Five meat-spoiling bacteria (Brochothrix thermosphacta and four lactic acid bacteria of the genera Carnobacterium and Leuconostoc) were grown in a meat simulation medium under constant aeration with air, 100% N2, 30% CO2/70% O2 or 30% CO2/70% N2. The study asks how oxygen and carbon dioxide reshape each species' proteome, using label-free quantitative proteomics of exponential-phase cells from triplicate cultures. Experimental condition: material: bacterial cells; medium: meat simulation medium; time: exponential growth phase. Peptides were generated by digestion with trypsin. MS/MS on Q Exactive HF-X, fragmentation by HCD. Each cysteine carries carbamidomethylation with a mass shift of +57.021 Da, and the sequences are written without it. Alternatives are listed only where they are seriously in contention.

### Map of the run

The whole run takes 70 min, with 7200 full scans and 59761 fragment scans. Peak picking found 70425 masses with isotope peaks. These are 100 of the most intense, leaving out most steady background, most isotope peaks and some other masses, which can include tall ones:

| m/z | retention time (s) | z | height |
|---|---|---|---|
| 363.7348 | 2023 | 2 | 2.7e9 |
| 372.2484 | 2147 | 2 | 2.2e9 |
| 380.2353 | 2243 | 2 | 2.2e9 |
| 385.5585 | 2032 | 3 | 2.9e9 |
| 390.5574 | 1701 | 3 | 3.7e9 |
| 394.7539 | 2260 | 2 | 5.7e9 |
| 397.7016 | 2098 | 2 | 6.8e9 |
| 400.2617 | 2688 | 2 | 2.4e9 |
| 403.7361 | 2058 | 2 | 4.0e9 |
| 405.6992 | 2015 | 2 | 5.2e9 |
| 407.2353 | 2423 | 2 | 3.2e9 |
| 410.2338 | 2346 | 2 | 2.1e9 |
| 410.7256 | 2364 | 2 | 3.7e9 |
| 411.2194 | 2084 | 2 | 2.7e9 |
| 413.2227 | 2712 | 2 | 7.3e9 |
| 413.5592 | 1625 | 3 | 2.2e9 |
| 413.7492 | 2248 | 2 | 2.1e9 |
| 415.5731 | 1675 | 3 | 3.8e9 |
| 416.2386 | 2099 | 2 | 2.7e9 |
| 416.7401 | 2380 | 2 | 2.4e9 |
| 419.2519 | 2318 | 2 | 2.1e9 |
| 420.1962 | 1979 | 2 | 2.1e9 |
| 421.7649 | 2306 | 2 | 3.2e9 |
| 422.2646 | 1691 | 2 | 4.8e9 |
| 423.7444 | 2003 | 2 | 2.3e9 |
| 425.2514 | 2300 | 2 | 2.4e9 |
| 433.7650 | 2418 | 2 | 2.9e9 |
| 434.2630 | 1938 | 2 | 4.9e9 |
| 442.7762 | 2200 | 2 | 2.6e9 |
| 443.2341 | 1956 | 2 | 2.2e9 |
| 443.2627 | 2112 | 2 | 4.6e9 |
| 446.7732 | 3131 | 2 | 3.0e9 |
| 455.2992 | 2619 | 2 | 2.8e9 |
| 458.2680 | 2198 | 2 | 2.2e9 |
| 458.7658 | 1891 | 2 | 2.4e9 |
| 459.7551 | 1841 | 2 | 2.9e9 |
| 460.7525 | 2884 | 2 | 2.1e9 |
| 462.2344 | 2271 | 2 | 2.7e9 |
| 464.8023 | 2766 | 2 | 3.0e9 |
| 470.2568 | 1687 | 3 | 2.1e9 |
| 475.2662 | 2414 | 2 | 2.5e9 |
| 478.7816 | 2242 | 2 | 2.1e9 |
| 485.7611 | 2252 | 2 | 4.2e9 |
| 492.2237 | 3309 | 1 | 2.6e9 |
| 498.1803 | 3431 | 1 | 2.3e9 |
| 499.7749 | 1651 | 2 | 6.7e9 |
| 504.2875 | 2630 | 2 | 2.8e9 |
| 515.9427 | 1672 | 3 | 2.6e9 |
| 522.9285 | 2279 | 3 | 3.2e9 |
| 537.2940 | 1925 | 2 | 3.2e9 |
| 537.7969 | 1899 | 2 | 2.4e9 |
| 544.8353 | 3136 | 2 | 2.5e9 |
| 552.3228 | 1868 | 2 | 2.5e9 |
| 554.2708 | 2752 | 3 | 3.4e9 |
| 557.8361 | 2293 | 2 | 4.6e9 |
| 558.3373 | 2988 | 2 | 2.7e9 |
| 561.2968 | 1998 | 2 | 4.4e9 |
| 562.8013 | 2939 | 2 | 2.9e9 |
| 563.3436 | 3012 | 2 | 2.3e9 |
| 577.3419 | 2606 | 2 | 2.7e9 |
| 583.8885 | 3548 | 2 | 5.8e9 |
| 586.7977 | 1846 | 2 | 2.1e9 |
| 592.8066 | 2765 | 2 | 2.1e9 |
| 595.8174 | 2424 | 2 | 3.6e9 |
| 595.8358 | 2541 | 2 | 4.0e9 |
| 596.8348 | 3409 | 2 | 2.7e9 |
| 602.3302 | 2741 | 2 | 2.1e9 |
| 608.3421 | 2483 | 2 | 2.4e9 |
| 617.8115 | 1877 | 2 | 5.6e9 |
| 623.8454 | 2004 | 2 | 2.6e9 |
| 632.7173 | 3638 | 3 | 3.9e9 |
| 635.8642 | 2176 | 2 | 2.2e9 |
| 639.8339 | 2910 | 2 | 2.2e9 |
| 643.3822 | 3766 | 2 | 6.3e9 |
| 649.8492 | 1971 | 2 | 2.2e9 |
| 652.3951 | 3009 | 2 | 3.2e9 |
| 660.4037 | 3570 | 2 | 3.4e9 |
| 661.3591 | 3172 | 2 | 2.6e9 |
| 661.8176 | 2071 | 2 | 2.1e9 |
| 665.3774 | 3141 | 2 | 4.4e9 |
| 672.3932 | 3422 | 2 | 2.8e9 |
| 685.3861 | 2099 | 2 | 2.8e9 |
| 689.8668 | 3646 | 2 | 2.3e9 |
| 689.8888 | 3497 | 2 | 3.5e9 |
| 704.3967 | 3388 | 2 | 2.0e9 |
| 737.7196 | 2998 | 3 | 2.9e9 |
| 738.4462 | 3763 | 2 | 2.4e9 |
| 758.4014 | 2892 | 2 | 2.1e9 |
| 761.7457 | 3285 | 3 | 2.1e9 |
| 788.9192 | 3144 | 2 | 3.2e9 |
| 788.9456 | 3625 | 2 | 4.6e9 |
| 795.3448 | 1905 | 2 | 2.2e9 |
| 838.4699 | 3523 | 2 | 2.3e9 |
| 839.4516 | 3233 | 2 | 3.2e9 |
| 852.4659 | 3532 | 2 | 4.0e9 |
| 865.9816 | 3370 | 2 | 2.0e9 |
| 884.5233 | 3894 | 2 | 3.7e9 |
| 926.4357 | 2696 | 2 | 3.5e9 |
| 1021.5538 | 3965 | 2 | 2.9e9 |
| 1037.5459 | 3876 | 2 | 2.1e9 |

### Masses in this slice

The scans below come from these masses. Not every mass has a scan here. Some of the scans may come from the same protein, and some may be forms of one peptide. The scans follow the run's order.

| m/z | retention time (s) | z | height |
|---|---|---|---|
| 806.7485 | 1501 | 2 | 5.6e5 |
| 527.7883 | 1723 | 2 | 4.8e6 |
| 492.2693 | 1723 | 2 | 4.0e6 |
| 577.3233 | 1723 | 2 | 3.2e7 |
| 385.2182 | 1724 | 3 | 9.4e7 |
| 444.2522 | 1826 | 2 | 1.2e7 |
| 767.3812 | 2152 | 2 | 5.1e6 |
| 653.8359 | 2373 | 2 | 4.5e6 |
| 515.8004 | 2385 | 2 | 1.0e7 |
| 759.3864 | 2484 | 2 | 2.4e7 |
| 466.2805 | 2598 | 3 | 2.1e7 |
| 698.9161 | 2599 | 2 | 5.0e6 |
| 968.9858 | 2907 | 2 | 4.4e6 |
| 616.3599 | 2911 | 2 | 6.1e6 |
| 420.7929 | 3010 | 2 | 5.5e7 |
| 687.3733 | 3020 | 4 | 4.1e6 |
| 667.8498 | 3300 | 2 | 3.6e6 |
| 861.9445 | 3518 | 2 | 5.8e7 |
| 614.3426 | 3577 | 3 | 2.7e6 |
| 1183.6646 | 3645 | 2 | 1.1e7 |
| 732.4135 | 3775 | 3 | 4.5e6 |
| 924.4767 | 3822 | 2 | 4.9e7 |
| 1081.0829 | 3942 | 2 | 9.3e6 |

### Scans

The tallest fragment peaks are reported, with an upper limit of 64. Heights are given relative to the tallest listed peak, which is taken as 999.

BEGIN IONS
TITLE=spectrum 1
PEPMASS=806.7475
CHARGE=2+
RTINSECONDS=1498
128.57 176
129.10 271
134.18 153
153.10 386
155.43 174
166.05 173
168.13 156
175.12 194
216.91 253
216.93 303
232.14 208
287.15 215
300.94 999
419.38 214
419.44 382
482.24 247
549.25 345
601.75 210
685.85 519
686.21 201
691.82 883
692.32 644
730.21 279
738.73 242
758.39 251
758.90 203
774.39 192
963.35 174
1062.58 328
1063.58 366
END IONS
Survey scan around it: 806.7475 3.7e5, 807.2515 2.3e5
Assignments: -
First choice: unidentified

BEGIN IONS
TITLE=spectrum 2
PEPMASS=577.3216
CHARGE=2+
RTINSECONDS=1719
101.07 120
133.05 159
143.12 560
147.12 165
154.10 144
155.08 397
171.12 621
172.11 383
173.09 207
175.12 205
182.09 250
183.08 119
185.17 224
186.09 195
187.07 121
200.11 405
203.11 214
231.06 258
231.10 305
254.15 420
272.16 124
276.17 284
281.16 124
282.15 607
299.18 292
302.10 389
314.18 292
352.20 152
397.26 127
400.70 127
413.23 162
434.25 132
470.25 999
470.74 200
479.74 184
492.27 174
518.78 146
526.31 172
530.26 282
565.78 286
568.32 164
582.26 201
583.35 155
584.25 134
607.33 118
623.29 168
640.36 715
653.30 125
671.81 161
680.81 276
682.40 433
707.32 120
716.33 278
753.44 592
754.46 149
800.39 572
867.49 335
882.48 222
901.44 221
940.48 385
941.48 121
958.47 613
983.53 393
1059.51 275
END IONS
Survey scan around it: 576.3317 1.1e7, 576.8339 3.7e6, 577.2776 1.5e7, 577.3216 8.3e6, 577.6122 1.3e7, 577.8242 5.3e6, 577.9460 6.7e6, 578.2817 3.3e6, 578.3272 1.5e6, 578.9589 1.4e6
Assignments: 143.12: a2; 147.12: y1; 171.12: b2; 254.15: b3-H2O; 272.16: b3; 397.26: y3; 492.27: y9²⁺; 518.78: y10-H2O²⁺; 526.31: y4; 568.32: precursor-H2O²⁺; 682.40: y6; 753.44: y7; 882.48: y8; 983.53: y9
First choice: VATEAGVEHIK, confident, 99%
Likely interfering peptide: QAVANDATGTCGIGHTR, charge 3, m/z 576.95; its peaks: 175.12: y1; 200.11: b2; 276.17: y2; 299.18: b3; 413.23: y3; 470.25: y4; 640.36: y6; 800.39: y7; 901.44: y8; 958.47: y9; 1059.51: y10

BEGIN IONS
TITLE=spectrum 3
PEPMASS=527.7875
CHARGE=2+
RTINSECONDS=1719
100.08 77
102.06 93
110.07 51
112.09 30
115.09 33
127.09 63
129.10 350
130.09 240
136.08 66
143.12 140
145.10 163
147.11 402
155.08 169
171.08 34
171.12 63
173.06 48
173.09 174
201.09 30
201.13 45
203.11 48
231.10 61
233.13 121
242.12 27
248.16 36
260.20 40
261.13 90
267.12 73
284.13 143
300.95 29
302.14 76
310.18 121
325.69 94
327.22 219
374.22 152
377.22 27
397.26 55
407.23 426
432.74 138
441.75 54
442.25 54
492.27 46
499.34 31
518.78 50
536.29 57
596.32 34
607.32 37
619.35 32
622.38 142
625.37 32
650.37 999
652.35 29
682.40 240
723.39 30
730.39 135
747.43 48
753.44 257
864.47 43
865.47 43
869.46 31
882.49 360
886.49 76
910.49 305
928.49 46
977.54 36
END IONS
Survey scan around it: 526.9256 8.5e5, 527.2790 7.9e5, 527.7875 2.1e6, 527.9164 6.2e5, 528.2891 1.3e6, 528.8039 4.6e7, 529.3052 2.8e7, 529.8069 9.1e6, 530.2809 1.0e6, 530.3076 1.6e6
Against scan 2, the neutral mass is about 99.07 Da lighter. The two peak together, so the shorter may have broken off the longer in the ion source. Recurring here: scan 2's y1, y3, y6, y7 and y9²⁺. Shifted by that mass: scan 2's b3 to 173.09 (b2 here).
Assignments: 102.06: E immonium; 110.07: H immonium; 129.10: y1-H2O; 130.09: y1-NH3; 145.10: a2; 147.11: y1; 155.08: b2-H2O; 173.09: b2; 260.20: y2; 284.13: b3-H2O; 302.14: b3; 377.22: y7²⁺; 397.26: y3; 432.74: y8-H2O²⁺; 441.75: y8²⁺; 442.25: y8²⁺ M+1; 492.27: y9²⁺; 518.78: precursor-H2O²⁺; 625.37: y5; 682.40: y6; 753.44: y7; 864.47: y8-H2O; 865.47: y8-H2O M+1
First choice: ATEAGVEHIK, confident, 99%

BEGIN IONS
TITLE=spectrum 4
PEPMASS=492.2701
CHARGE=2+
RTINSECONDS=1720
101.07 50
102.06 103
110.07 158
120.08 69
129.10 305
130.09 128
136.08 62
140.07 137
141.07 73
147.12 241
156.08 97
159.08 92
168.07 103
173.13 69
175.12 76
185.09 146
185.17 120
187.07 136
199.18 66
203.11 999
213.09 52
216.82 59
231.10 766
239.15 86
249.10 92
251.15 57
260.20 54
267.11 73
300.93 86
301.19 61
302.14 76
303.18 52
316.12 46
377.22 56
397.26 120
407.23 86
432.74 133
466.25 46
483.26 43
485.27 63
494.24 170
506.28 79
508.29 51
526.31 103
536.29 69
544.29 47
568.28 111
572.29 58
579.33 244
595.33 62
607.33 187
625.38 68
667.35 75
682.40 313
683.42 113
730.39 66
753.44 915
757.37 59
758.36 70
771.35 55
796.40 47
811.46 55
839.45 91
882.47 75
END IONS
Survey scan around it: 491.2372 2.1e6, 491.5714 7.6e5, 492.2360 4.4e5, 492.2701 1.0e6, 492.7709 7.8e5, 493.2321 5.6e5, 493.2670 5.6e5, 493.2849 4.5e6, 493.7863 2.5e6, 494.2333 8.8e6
Relative to scan 3, the neutral mass is about 71.03 Da lighter. The two peak together, so the shorter may have broken off the longer in the ion source. The peaks in common include that scan's y1, y2, y3, y5, y6, y7 and y7²⁺. Moved by the same mass: that scan's b3 to 231.10 (b2 here).
Assignments: 102.06: E immonium; 110.07: H immonium; 129.10: y1-H2O; 130.09: y1-NH3; 147.12: y1; 203.11: a2; 213.09: b2-H2O; 231.10: b2; 249.10: internal EH-H2O; 251.15: internal HI; 260.20: y2; 267.11: internal EH; 302.14: b3; 377.22: y7²⁺; 397.26: y3; 432.74: y8-H2O²⁺; 483.26: precursor-H2O²⁺; 508.29: y4-H2O; 526.31: y4; 625.38: y5; 682.40: y6; 753.44: y7; 882.47: y8
First choice: TEAGVEHIK, confident, 99%

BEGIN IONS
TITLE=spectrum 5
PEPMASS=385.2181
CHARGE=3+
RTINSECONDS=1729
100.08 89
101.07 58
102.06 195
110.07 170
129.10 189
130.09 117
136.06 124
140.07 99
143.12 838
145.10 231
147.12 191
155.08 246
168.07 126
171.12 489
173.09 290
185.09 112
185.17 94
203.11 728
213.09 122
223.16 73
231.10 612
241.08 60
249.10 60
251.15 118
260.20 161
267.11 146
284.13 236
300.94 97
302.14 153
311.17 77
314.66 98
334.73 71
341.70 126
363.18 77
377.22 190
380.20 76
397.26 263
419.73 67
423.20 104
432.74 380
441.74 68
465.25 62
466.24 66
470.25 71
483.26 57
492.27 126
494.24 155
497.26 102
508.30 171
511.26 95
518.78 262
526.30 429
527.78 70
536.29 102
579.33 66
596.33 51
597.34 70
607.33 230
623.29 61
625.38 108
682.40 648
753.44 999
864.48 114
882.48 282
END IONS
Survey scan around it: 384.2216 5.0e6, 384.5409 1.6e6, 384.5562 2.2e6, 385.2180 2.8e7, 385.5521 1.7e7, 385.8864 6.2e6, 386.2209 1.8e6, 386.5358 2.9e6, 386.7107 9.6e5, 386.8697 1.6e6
Same neutral mass as scan 2, in a different charge state and at about the same time. Shared peaks include scan 2's b2, y1, y3, y4, y6, y7, y8 and y9²⁺.
Assignments: 102.06: E immonium; 110.07: H immonium; 129.10: y1-H2O; 130.09: y1-NH3; 143.12: a2; 145.10: internal AT-CO; 147.12: y1; 155.08: internal AT-H2O; 171.12: b2; 173.09: internal AT; 203.11: internal TE-CO; 213.09: internal TE-H2O; 223.16: internal HI-CO; 231.10: internal TE; 249.10: internal EH-H2O; 251.15: internal HI; 260.20: y2; 267.11: internal EH; 284.13: internal ATE-H2O; 302.14: internal ATE; 341.70: y6²⁺; 377.22: y7²⁺; 380.20: internal EHI; 397.26: y3; 423.20: internal GVEH; 432.74: y8-H2O²⁺; 441.74: y8²⁺; 483.26: y9-H2O²⁺; 492.27: y9²⁺; 508.30: y4-H2O; 511.26: b6-H2O; 518.78: y10-H2O²⁺; 526.30: y4; 527.78: y10²⁺; 625.38: y5; 682.40: y6; 753.44: y7; 882.48: y8
First choice: VATEAGVEHIK, confident, 99%

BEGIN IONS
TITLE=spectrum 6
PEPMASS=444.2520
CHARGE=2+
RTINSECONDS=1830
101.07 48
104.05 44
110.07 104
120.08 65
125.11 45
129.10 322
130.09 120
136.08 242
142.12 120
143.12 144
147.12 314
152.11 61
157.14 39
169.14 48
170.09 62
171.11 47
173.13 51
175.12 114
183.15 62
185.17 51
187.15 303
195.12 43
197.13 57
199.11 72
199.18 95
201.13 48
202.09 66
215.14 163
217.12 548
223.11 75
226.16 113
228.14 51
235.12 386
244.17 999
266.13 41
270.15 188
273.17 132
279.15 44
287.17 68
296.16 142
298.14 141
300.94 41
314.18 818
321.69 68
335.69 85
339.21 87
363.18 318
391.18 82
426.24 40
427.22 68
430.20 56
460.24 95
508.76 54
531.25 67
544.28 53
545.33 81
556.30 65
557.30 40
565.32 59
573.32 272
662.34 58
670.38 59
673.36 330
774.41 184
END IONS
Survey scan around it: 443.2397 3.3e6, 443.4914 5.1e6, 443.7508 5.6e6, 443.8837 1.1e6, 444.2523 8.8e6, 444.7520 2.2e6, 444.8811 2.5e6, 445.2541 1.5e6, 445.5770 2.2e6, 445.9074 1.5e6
Assignments: 129.10: y1-H2O; 130.09: y1-NH3; 147.12: y1; 187.15: a2; 197.13: b2-H2O; 215.14: b2; 226.16: y2-H2O; 244.17: y2; 430.20: internal SNLD; 673.36: y6; 774.41: y7
First choice: LTSNLDPK, confident, 99%

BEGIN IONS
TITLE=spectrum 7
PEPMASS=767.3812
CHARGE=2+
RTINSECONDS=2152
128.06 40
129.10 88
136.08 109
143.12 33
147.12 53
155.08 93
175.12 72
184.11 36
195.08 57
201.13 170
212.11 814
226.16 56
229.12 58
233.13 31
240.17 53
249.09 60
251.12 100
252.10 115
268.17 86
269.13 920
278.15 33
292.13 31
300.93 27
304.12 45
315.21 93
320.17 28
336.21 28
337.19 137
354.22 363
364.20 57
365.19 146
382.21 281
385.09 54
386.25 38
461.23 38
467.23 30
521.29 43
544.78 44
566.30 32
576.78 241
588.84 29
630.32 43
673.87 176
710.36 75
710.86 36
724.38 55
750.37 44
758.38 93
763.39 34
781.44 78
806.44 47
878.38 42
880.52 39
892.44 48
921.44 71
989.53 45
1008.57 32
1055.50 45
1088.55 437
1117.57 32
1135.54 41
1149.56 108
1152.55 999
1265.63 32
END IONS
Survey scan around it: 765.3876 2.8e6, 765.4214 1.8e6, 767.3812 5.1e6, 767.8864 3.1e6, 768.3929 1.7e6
Assignments: 129.10: y1-H2O; 136.08: Y immonium; 147.12: y1; 155.08: internal PG; 184.11: a2; 195.08: b2-NH3; 212.11: b2; 251.12: b3-H2O; 252.10: b3-NH3; 268.17: internal PGI; 269.13: b3; 354.22: a4; 364.20: b4-H2O; 365.19: b4-NH3; 382.21: b4; 544.78: y9-CH4SO²⁺; 576.78: y9²⁺; 710.36: y12²⁺; 758.38: precursor-H2O²⁺; 763.39: y6; 892.44: y7; 1055.50: y8; 1088.55: y9-CH4SO; 1135.54: y9-NH3; 1152.55: y9; 1265.63: y10
First choice: NPGIPYENQM[+15.9949]VQK, confident, 99%

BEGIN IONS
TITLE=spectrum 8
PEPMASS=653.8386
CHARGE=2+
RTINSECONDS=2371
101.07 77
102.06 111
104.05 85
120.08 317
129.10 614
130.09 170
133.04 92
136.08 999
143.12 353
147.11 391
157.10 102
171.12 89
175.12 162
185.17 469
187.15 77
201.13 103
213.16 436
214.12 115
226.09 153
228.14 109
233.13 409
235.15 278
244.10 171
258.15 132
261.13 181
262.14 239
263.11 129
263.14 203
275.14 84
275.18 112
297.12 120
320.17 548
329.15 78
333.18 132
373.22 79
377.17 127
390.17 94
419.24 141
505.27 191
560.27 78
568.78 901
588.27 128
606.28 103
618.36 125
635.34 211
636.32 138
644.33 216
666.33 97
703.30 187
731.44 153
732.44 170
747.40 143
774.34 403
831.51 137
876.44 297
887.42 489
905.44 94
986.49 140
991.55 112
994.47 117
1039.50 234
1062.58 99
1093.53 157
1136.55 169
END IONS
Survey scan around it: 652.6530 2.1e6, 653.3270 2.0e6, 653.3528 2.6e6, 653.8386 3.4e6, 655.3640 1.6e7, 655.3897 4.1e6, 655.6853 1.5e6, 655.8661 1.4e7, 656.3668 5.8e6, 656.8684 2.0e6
Assignments: 101.07: Q immonium; 102.06: E immonium; 104.05: M immonium; 129.10: y1-H2O; 130.09: y1-NH3; 136.08: Y immonium; 143.12: a2; 147.11: y1; 171.12: b2; 258.15: y2-NH3; 275.18: y2; 390.17: internal PYE; 568.78: y9²⁺; 747.40: y6; 876.44: y7; 1039.50: y8; 1136.55: y9
First choice: GIPYENQMVQK, confident, 99%

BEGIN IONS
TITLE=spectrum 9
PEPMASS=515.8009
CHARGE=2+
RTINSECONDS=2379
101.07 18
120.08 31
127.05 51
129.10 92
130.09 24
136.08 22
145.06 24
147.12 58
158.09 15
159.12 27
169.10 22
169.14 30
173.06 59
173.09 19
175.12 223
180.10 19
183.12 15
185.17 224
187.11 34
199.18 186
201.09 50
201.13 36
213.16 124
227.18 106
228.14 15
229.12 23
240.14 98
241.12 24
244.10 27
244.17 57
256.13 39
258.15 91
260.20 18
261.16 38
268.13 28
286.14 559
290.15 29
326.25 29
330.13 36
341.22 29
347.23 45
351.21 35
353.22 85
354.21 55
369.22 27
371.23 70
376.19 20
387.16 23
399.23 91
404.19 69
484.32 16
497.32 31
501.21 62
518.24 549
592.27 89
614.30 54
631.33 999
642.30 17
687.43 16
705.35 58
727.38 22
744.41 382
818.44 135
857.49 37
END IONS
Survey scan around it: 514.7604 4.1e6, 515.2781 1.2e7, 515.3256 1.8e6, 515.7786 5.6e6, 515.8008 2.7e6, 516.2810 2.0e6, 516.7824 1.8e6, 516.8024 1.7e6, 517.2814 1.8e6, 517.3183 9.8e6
Assignments: 129.10: y1-H2O; 130.09: y1-NH3; 147.12: y1; 185.17: a2; 213.16: b2; 261.16: y2; 326.25: b3; 376.19: y3; 592.27: y5; 705.35: y6; 818.44: y7
First choice: VILISEDNK, probable, 90%
Likely interfering peptide: GDLLLNNDR, charge 2, m/z 515.28; its peaks: 173.06: b2; 175.12: y1; 286.14: b3; 290.15: y2; 399.23: b4; 404.19: y3; 518.24: y4; 631.33: y5; 744.41: y6

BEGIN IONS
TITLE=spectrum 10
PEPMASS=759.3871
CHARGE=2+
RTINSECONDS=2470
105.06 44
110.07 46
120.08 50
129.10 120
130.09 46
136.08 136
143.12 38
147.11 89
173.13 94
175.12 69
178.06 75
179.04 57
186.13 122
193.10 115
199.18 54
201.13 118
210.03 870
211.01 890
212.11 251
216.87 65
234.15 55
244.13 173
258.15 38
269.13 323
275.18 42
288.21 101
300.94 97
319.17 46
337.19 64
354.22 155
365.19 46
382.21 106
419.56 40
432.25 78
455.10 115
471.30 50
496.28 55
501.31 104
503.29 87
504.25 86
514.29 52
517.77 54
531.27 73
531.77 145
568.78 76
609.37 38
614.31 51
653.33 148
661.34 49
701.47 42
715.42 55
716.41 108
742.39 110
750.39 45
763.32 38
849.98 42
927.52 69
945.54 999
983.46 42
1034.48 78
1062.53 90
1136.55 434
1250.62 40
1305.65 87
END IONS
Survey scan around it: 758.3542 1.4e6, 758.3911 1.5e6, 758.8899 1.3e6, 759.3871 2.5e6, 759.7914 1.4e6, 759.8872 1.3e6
Against scan 7, this peptide measures about 15.99 Da lighter. The peaks in common include scan 7's b2, b3, b4 and y1. Moved by the same mass, divided by the ion's charge: scan 7's y9 to 1136.55, y9²⁺ to 568.78.
Assignments: 129.10: y1-H2O; 130.09: y1-NH3; 136.08: Y immonium; 147.11: y1; 212.11: b2; 258.15: y2-NH3; 269.13: b3; 275.18: y2; 354.22: a4; 365.19: b4-NH3; 382.21: b4; 568.78: y9²⁺; 1136.55: y9
First choice: NPGIPYENQMVQK, probable, 90%

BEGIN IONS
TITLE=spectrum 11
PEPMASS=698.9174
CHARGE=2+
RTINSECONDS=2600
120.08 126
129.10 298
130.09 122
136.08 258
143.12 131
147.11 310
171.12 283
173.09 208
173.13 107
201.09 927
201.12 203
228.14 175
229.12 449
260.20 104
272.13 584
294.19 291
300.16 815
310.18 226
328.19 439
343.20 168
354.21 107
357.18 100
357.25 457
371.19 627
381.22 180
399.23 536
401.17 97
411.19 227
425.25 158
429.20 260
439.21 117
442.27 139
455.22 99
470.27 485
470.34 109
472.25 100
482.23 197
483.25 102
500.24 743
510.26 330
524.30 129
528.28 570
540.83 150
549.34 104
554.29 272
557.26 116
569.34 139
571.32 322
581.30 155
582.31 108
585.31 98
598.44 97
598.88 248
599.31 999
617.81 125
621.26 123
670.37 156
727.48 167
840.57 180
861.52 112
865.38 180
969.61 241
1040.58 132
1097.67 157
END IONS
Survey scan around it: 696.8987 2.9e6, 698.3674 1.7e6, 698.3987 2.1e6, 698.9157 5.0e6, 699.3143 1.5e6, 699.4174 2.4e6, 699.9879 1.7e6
Assignments: 129.10: y1-H2O; 130.09: y1-NH3; 147.11: y1; 173.09: a2; 201.09: b2; 260.20: y2; 300.16: b3; 357.18: internal EVQ; 357.25: y3; 371.19: internal QEI; 411.19: b4-NH3; 470.27: internal VQEI; 470.34: y4; 500.24: internal QEIE; 540.83: y9-NH3²⁺; 549.34: y9²⁺; 557.26: b5; 598.44: y5; 598.88: y10²⁺; 727.48: y6; 840.57: y7; 969.61: y8; 1040.58: b9; 1097.67: y9
First choice: AEVQEIEKLPLK, confident, 99%

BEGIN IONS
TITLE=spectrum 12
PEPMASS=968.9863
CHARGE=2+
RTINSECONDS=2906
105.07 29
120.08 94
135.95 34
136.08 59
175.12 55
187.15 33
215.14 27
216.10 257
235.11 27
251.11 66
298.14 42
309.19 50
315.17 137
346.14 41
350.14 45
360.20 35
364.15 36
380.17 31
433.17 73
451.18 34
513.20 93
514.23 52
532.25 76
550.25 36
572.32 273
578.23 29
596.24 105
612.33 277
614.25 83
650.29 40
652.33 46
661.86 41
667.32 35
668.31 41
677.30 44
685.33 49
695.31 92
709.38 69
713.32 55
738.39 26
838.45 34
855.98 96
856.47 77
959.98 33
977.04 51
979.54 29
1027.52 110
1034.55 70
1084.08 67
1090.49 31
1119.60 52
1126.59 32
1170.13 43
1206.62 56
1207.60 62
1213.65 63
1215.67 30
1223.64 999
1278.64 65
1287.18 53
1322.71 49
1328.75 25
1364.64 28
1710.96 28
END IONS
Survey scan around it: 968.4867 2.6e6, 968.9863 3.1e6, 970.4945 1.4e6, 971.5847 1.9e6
Assignments: 120.08: F immonium; 136.08: Y immonium; 175.12: y1; 235.11: internal SF; 251.11: b2; 346.14: internal FDT-H2O; 350.14: internal SFD; 364.15: internal FDT; 380.17: b3-H2O; 513.20: b4; 572.32: y5; 596.24: b5-H2O; 612.33: y11²⁺; 614.25: b5; 652.33: internal PVGNFH; 661.86: y12²⁺; 685.33: a6; 695.31: b6-H2O; 709.38: y6; 713.32: b6; 838.45: y7-H2O; 959.98: precursor-NH3²⁺; 1027.52: y9; 1126.59: y10; 1206.62: y11-NH3; 1223.64: y11; 1322.71: y12; 1364.64: b12
First choice: YSFDTVPVGNFHPNSVR as its M+1 isotope, confident, 99%

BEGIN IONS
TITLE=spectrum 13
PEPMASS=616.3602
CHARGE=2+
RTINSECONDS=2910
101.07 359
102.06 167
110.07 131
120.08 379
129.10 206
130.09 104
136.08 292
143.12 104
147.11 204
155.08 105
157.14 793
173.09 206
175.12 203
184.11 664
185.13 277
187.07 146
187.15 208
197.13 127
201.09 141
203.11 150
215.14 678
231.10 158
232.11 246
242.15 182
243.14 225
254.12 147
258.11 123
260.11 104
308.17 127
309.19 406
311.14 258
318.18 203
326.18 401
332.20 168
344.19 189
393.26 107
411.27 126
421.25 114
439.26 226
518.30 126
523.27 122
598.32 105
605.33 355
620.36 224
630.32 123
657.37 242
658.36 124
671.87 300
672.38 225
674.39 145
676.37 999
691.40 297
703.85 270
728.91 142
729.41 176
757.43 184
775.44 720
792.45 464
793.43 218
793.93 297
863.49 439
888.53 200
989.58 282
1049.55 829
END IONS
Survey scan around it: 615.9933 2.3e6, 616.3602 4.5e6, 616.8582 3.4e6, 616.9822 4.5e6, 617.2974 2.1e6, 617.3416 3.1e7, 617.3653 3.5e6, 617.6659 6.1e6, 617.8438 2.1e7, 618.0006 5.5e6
Assignments: 102.06: a1; 129.10: y1-H2O; 130.09: y1-NH3; 147.11: y1; 215.14: a2; 243.14: b2; 318.18: y4; 326.18: b3-H2O; 344.19: b3; 439.26: b4-H2O; 518.30: y6; 605.33: y7; 658.36: y8-H2O; 676.37: y8; 757.43: y9-H2O; 775.44: y9; 888.53: y10; 989.58: y11
First choice: ELTLVASSLGGGK, confident, 99%

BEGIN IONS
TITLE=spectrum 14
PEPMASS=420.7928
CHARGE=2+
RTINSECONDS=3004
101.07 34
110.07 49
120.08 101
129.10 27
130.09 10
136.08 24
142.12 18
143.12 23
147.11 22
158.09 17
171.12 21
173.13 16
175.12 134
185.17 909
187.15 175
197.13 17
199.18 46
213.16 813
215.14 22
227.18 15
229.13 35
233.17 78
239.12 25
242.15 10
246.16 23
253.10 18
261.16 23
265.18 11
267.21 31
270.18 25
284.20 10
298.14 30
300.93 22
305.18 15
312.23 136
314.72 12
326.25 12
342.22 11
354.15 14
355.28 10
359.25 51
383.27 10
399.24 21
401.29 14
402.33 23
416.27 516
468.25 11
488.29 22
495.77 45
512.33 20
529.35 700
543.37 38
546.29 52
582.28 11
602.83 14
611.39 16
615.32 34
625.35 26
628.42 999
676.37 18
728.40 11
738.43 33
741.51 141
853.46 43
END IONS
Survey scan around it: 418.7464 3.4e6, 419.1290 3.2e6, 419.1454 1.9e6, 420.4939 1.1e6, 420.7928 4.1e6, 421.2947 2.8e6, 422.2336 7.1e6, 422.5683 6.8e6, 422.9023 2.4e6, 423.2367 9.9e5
Assignments: 143.12: internal LG-CO; 158.09: y1-NH3; 171.12: internal LG; 175.12: y1; 185.17: a2; 213.16: b2; 229.13: y2-NH3; 242.15: internal GLA; 246.16: y2; 265.18: y5²⁺; 270.18: internal VLG; 284.20: internal LGL; 312.23: b3; 314.72: y6²⁺; 326.25: internal LVL; 342.22: y3-NH3; 359.25: y3; 383.27: internal LVLG; 399.24: y4-NH3; 416.27: y4; 512.33: y5-NH3; 529.35: y5; 611.39: y6-NH3; 628.42: y6; 741.51: y7
First choice: VLVLGLAR, confident, 99%

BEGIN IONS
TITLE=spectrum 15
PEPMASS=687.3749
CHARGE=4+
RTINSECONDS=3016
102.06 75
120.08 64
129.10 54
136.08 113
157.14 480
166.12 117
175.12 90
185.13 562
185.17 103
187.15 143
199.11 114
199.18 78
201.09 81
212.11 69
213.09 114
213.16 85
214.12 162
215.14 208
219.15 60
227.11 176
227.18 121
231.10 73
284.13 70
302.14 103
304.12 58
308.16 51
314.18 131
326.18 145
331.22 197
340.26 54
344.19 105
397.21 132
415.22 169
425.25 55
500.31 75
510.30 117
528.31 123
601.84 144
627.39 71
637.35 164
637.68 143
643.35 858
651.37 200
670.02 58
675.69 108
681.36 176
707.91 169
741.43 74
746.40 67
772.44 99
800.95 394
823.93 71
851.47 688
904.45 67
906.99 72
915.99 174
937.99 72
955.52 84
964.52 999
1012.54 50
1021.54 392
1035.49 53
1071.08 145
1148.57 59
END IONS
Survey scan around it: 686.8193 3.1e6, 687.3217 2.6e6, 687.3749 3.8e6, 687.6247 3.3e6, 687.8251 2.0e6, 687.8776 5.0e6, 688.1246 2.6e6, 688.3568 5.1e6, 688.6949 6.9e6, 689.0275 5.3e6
Assignments: -
First choice: no reliable match

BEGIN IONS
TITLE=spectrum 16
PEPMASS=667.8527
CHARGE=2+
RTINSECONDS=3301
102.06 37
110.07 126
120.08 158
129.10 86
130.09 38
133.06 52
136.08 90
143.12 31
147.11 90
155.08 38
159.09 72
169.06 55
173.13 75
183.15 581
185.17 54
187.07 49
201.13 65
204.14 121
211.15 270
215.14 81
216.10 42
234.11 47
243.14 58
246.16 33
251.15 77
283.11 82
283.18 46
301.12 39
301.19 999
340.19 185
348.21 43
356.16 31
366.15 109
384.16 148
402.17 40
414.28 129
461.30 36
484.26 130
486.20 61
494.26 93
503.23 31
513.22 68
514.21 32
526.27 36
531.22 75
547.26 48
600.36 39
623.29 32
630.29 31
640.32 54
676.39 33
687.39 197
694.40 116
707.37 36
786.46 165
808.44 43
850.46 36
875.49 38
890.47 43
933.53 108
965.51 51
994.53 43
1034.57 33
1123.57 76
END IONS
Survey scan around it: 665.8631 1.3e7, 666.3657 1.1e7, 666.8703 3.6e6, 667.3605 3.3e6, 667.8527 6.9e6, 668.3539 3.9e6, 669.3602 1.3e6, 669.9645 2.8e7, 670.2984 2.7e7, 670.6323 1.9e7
Assignments: 102.06: a1; 120.08: F immonium; 129.10: y1-H2O; 130.09: y1-NH3; 147.11: y1; 155.08: internal PG; 159.09: W immonium; 169.06: b2-H2O; 183.15: internal LP-CO; 187.07: b2; 204.14: y2; 211.15: internal LP; 216.10: internal NT; 283.11: b3-H2O; 283.18: y3-H2O; 301.19: y3; 384.16: b4-H2O; 402.17: b4; 414.28: y4; 531.22: b5-H2O; 600.36: y5; 687.39: y6; 786.46: y7; 933.53: y8; 1034.57: y9
First choice: EGNTFVSWLPGK, confident, 99%

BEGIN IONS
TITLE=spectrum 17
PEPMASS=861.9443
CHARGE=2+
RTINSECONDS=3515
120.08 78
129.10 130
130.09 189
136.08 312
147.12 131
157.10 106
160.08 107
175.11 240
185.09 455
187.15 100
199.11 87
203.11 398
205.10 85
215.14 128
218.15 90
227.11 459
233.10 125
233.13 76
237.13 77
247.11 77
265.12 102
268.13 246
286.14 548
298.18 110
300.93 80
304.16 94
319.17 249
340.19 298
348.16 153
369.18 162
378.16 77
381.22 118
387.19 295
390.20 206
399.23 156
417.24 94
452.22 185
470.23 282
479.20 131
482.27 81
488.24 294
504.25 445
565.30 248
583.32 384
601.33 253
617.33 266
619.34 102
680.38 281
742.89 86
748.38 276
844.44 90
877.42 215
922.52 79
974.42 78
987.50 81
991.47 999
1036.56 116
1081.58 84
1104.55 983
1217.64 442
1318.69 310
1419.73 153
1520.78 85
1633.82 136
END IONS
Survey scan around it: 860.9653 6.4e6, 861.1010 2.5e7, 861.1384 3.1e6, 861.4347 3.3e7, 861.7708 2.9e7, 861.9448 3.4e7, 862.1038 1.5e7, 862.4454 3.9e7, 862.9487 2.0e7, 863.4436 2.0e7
Assignments: 129.10: y1-H2O; 130.09: y1-NH3; 147.12: y1; 175.11: a2; 185.09: b2-H2O; 187.15: internal TL-CO; 203.11: b2; 215.14: internal TL; 286.14: b3-H2O; 304.16: b3; 319.17: y3; 387.19: b4-H2O; 390.20: y4; 417.24: internal TTTL; 488.24: b5-H2O; 504.25: y5; 601.33: b6-H2O; 617.33: y6; 619.34: b6; 748.38: y7; 877.42: y8; 991.47: y9; 1104.55: y10; 1217.64: y11; 1318.69: y12; 1419.73: y13; 1520.78: y14
First choice: TTTTTLINEMLNAGDK, confident, 99%

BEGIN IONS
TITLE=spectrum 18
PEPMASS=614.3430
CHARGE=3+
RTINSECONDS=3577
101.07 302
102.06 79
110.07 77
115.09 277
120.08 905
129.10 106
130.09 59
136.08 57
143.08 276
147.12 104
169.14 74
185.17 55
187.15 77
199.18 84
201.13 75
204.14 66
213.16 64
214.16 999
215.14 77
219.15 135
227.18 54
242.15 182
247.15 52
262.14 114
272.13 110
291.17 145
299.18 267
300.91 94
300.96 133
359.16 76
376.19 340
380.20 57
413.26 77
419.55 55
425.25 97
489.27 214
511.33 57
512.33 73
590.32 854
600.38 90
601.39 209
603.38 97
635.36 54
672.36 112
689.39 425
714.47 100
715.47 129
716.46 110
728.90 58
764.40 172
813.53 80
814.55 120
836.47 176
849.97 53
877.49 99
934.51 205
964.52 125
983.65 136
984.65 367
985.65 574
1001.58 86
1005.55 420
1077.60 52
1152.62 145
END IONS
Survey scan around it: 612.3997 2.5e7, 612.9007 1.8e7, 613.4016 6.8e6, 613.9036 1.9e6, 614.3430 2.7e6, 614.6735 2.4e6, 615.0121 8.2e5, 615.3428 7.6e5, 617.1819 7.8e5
Assignments: 102.06: E immonium; 110.07: H immonium; 115.09: a2; 120.08: F immonium; 129.10: y1-H2O; 130.09: y1-NH3; 143.08: b2; 147.12: y1; 187.15: internal TI-CO; 199.18: internal LL-CO; 201.13: internal VT; 215.14: internal TI; 219.15: internal FV-CO; 227.18: internal LL; 242.15: internal LGA; 247.15: internal FV; 262.14: y2; 272.13: b3; 359.16: y3-NH3; 376.19: y3; 380.20: internal LHE; 489.27: y4; 590.32: y5; 635.36: b6; 672.36: y6-NH3; 689.39: y6; 728.90: y13²⁺; 764.40: b7; 836.47: y7; 849.97: y15²⁺; 877.49: b8; 934.51: b9; 964.52: y9; 1005.55: b10; 1152.62: b11
First choice: AAELLHELGAFVTINDK, confident, 99%

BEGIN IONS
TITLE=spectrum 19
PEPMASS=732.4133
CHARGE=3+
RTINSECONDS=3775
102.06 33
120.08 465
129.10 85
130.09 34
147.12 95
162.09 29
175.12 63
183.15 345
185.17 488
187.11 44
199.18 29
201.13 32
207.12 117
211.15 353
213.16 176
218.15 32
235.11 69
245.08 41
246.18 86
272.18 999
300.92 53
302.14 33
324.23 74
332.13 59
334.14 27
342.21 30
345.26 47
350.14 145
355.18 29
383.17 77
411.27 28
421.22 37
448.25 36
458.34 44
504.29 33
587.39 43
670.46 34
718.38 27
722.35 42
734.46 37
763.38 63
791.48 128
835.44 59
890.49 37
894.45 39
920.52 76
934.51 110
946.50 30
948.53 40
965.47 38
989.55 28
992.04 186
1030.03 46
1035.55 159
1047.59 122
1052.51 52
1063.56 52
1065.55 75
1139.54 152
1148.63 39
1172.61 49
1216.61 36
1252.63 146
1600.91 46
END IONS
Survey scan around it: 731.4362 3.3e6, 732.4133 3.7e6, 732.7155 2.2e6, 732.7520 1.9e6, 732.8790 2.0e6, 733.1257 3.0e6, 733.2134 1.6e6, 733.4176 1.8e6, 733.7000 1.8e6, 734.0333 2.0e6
Assignments: 102.06: E immonium; 120.08: F immonium; 129.10: y1-H2O; 130.09: y1-NH3; 147.12: y1; 185.17: a2; 213.16: b2; 246.18: y2; 334.14: internal EGF; 342.21: internal LLD; 345.26: y3; 383.17: internal TGSH; 458.34: y4; 587.39: y5; 734.46: y6; 791.48: y7; 920.52: y8; 934.51: b9; 992.04: y18²⁺; 1035.55: y9; 1047.59: b10; 1148.63: y10; 1600.91: y14
First choice: VITGSHPIELLDEGFELVVK, confident, 99%

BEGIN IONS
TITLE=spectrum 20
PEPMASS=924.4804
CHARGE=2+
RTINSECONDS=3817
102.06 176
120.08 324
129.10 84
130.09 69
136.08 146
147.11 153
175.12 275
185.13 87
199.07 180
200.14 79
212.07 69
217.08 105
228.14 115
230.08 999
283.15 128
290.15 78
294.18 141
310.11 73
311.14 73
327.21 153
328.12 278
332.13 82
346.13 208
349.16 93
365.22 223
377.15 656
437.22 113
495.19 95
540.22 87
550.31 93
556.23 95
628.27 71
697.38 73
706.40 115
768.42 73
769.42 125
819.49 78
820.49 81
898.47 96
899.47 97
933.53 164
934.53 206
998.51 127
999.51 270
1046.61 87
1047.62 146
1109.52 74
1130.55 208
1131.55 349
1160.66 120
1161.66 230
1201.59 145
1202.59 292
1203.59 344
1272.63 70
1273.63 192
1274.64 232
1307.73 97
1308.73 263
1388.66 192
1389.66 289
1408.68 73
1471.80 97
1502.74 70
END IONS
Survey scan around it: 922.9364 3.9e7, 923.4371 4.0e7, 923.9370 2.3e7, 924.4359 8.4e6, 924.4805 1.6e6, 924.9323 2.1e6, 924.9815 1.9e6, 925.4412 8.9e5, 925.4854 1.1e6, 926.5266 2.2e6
Assignments: 120.08: F immonium; 175.12: y1; 327.21: b3; 1109.52: y9; 1408.68: y12
First choice: VINIADIDFLQDMANR, probable, 90%

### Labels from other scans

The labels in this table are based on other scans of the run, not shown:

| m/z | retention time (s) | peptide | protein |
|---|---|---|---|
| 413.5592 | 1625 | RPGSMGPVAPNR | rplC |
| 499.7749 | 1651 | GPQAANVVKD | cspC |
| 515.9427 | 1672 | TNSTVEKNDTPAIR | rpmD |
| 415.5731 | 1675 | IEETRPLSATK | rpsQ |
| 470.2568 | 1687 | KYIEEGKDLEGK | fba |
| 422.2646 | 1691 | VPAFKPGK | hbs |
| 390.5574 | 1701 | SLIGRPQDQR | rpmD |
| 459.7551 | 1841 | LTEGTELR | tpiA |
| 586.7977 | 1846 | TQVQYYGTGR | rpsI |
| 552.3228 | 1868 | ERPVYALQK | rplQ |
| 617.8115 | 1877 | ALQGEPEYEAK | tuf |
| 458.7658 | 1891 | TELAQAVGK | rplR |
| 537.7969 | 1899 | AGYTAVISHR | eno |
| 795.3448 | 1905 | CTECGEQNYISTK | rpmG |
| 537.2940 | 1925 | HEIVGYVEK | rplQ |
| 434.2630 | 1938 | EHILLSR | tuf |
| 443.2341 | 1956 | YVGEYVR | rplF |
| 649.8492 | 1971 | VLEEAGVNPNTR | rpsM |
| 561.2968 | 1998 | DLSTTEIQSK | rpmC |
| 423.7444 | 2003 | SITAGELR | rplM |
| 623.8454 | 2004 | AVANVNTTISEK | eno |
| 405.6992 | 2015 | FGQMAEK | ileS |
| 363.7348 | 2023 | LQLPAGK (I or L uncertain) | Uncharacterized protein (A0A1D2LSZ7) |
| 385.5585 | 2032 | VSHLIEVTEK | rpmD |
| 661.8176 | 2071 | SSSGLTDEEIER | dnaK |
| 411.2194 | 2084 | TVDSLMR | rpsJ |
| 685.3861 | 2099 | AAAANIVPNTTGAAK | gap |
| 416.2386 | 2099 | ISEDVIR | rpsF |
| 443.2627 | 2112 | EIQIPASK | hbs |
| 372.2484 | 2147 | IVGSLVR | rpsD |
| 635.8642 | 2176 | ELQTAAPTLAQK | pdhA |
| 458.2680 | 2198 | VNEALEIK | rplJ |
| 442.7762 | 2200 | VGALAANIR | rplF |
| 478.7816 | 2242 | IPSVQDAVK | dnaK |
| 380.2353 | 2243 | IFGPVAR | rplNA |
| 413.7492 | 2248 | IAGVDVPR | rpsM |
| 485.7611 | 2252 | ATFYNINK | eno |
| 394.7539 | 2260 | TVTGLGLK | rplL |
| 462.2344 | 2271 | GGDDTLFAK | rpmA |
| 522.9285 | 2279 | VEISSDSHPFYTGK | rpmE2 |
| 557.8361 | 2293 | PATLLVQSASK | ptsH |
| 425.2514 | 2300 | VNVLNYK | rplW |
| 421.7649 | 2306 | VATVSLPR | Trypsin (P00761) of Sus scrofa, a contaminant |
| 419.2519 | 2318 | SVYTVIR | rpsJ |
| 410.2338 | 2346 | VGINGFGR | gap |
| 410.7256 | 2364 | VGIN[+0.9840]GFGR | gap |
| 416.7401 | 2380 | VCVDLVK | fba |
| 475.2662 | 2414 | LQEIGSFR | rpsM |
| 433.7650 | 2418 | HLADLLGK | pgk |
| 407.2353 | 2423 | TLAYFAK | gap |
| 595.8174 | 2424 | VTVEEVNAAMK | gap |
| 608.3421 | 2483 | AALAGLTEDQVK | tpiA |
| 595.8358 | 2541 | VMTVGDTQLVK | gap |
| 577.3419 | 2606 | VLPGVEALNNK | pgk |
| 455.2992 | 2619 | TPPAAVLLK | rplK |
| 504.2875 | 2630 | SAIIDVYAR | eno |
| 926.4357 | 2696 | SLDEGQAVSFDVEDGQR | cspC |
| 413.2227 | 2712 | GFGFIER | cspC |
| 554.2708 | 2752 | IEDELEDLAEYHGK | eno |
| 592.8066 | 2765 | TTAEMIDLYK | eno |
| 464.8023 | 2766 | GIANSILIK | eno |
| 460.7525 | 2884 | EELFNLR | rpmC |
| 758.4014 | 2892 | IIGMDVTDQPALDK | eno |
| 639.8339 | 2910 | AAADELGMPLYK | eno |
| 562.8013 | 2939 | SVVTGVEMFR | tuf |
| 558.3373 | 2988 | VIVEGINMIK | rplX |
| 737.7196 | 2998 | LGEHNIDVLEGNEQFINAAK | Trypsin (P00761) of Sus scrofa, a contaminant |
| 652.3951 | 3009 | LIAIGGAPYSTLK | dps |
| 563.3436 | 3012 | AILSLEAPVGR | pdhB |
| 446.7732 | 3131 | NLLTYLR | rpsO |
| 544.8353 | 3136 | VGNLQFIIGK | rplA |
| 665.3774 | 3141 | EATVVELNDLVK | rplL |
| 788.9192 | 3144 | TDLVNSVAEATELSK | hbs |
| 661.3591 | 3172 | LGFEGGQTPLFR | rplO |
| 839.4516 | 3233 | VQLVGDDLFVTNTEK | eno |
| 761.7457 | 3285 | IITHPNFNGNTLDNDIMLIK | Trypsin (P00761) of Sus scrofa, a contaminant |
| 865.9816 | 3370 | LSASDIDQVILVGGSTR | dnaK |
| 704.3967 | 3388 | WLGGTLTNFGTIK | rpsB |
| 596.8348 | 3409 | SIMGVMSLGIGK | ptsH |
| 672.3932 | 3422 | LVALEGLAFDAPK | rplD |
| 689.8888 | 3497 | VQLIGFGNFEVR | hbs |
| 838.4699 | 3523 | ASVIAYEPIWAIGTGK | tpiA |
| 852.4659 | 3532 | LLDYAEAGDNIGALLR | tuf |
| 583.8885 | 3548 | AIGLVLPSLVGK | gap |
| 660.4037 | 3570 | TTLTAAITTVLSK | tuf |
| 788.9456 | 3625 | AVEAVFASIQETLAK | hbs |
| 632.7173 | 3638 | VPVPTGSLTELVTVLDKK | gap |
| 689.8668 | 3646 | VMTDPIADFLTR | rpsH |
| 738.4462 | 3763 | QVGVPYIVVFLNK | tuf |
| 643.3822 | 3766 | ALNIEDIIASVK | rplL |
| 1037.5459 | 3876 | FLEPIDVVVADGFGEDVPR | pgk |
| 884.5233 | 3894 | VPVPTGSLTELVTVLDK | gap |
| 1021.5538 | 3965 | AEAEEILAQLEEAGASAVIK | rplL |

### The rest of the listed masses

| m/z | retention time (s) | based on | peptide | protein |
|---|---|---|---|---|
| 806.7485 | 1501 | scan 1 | unknown | - |
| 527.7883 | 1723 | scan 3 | ATEAGVEHIK | murD |
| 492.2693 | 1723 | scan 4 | TEAGVEHIK | murD |
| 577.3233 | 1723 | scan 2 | VATEAGVEHIK | murD |
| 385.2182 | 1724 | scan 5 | VATEAGVEHIK | murD |
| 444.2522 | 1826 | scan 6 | LTSNLDPK | Ribosome-dependent mRNA endonuclease (A0A1D2LCW6) |
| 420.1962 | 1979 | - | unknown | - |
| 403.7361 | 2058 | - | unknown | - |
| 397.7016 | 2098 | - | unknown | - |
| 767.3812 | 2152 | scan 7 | NPGIPYENQM[+15.9949]VQK | murD |
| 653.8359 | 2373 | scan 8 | GIPYENQMVQK | murD |
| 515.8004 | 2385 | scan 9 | VILISEDNK | sdaAB |
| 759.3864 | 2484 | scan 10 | NPGIPYENQMVQK | murD |
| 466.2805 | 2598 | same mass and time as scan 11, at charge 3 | AEVQEIEKLPLK | sdaAB |
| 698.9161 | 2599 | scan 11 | AEVQEIEKLPLK | sdaAB |
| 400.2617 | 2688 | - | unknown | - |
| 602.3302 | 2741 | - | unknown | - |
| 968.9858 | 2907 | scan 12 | YSFDTVPVGNFHPNSVR as its M+1 isotope | sdaAB |
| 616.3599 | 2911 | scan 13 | ELTLVASSLGGGK | sdaAB |
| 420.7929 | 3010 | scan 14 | VLVLGLAR | murD |
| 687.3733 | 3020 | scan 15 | unknown | - |
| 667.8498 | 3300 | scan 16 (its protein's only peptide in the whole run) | EGNTFVSWLPGK | DUF1617 domain-containing protein (A0A1D2LTP6) (rests on one peptide) |
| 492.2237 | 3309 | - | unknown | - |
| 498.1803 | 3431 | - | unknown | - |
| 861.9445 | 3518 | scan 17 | TTTTTLINEMLNAGDK | murD |
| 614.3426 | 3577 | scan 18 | AAELLHELGAFVTINDK | murD |
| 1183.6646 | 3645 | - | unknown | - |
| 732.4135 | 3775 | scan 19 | VITGSHPIELLDEGFELVVK | murD |
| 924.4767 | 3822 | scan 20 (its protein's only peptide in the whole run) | VINIADIDFLQDMANR | Phage portal protein (A0A291BW59) (rests on one peptide) |
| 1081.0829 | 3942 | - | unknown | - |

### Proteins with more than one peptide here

- Scans 2, 3, 4, 5, 7, 8, 10, 14, 17, 18 and 19: 9 peptides of UDP-N-acetylmuramoylalanine--D-glutamate ligase (murD, A0A1D2LHU6). These scans cover residues 12-19, 24-40, 59-91, 124-139 and 388-398 of its 450 residues.
- Scans 9, 11, 12 and 13: 4 peptides of L-serine deaminase (sdaAB, A0A1D2LHS0). These scans cover residues 92-142 of its 223 residues.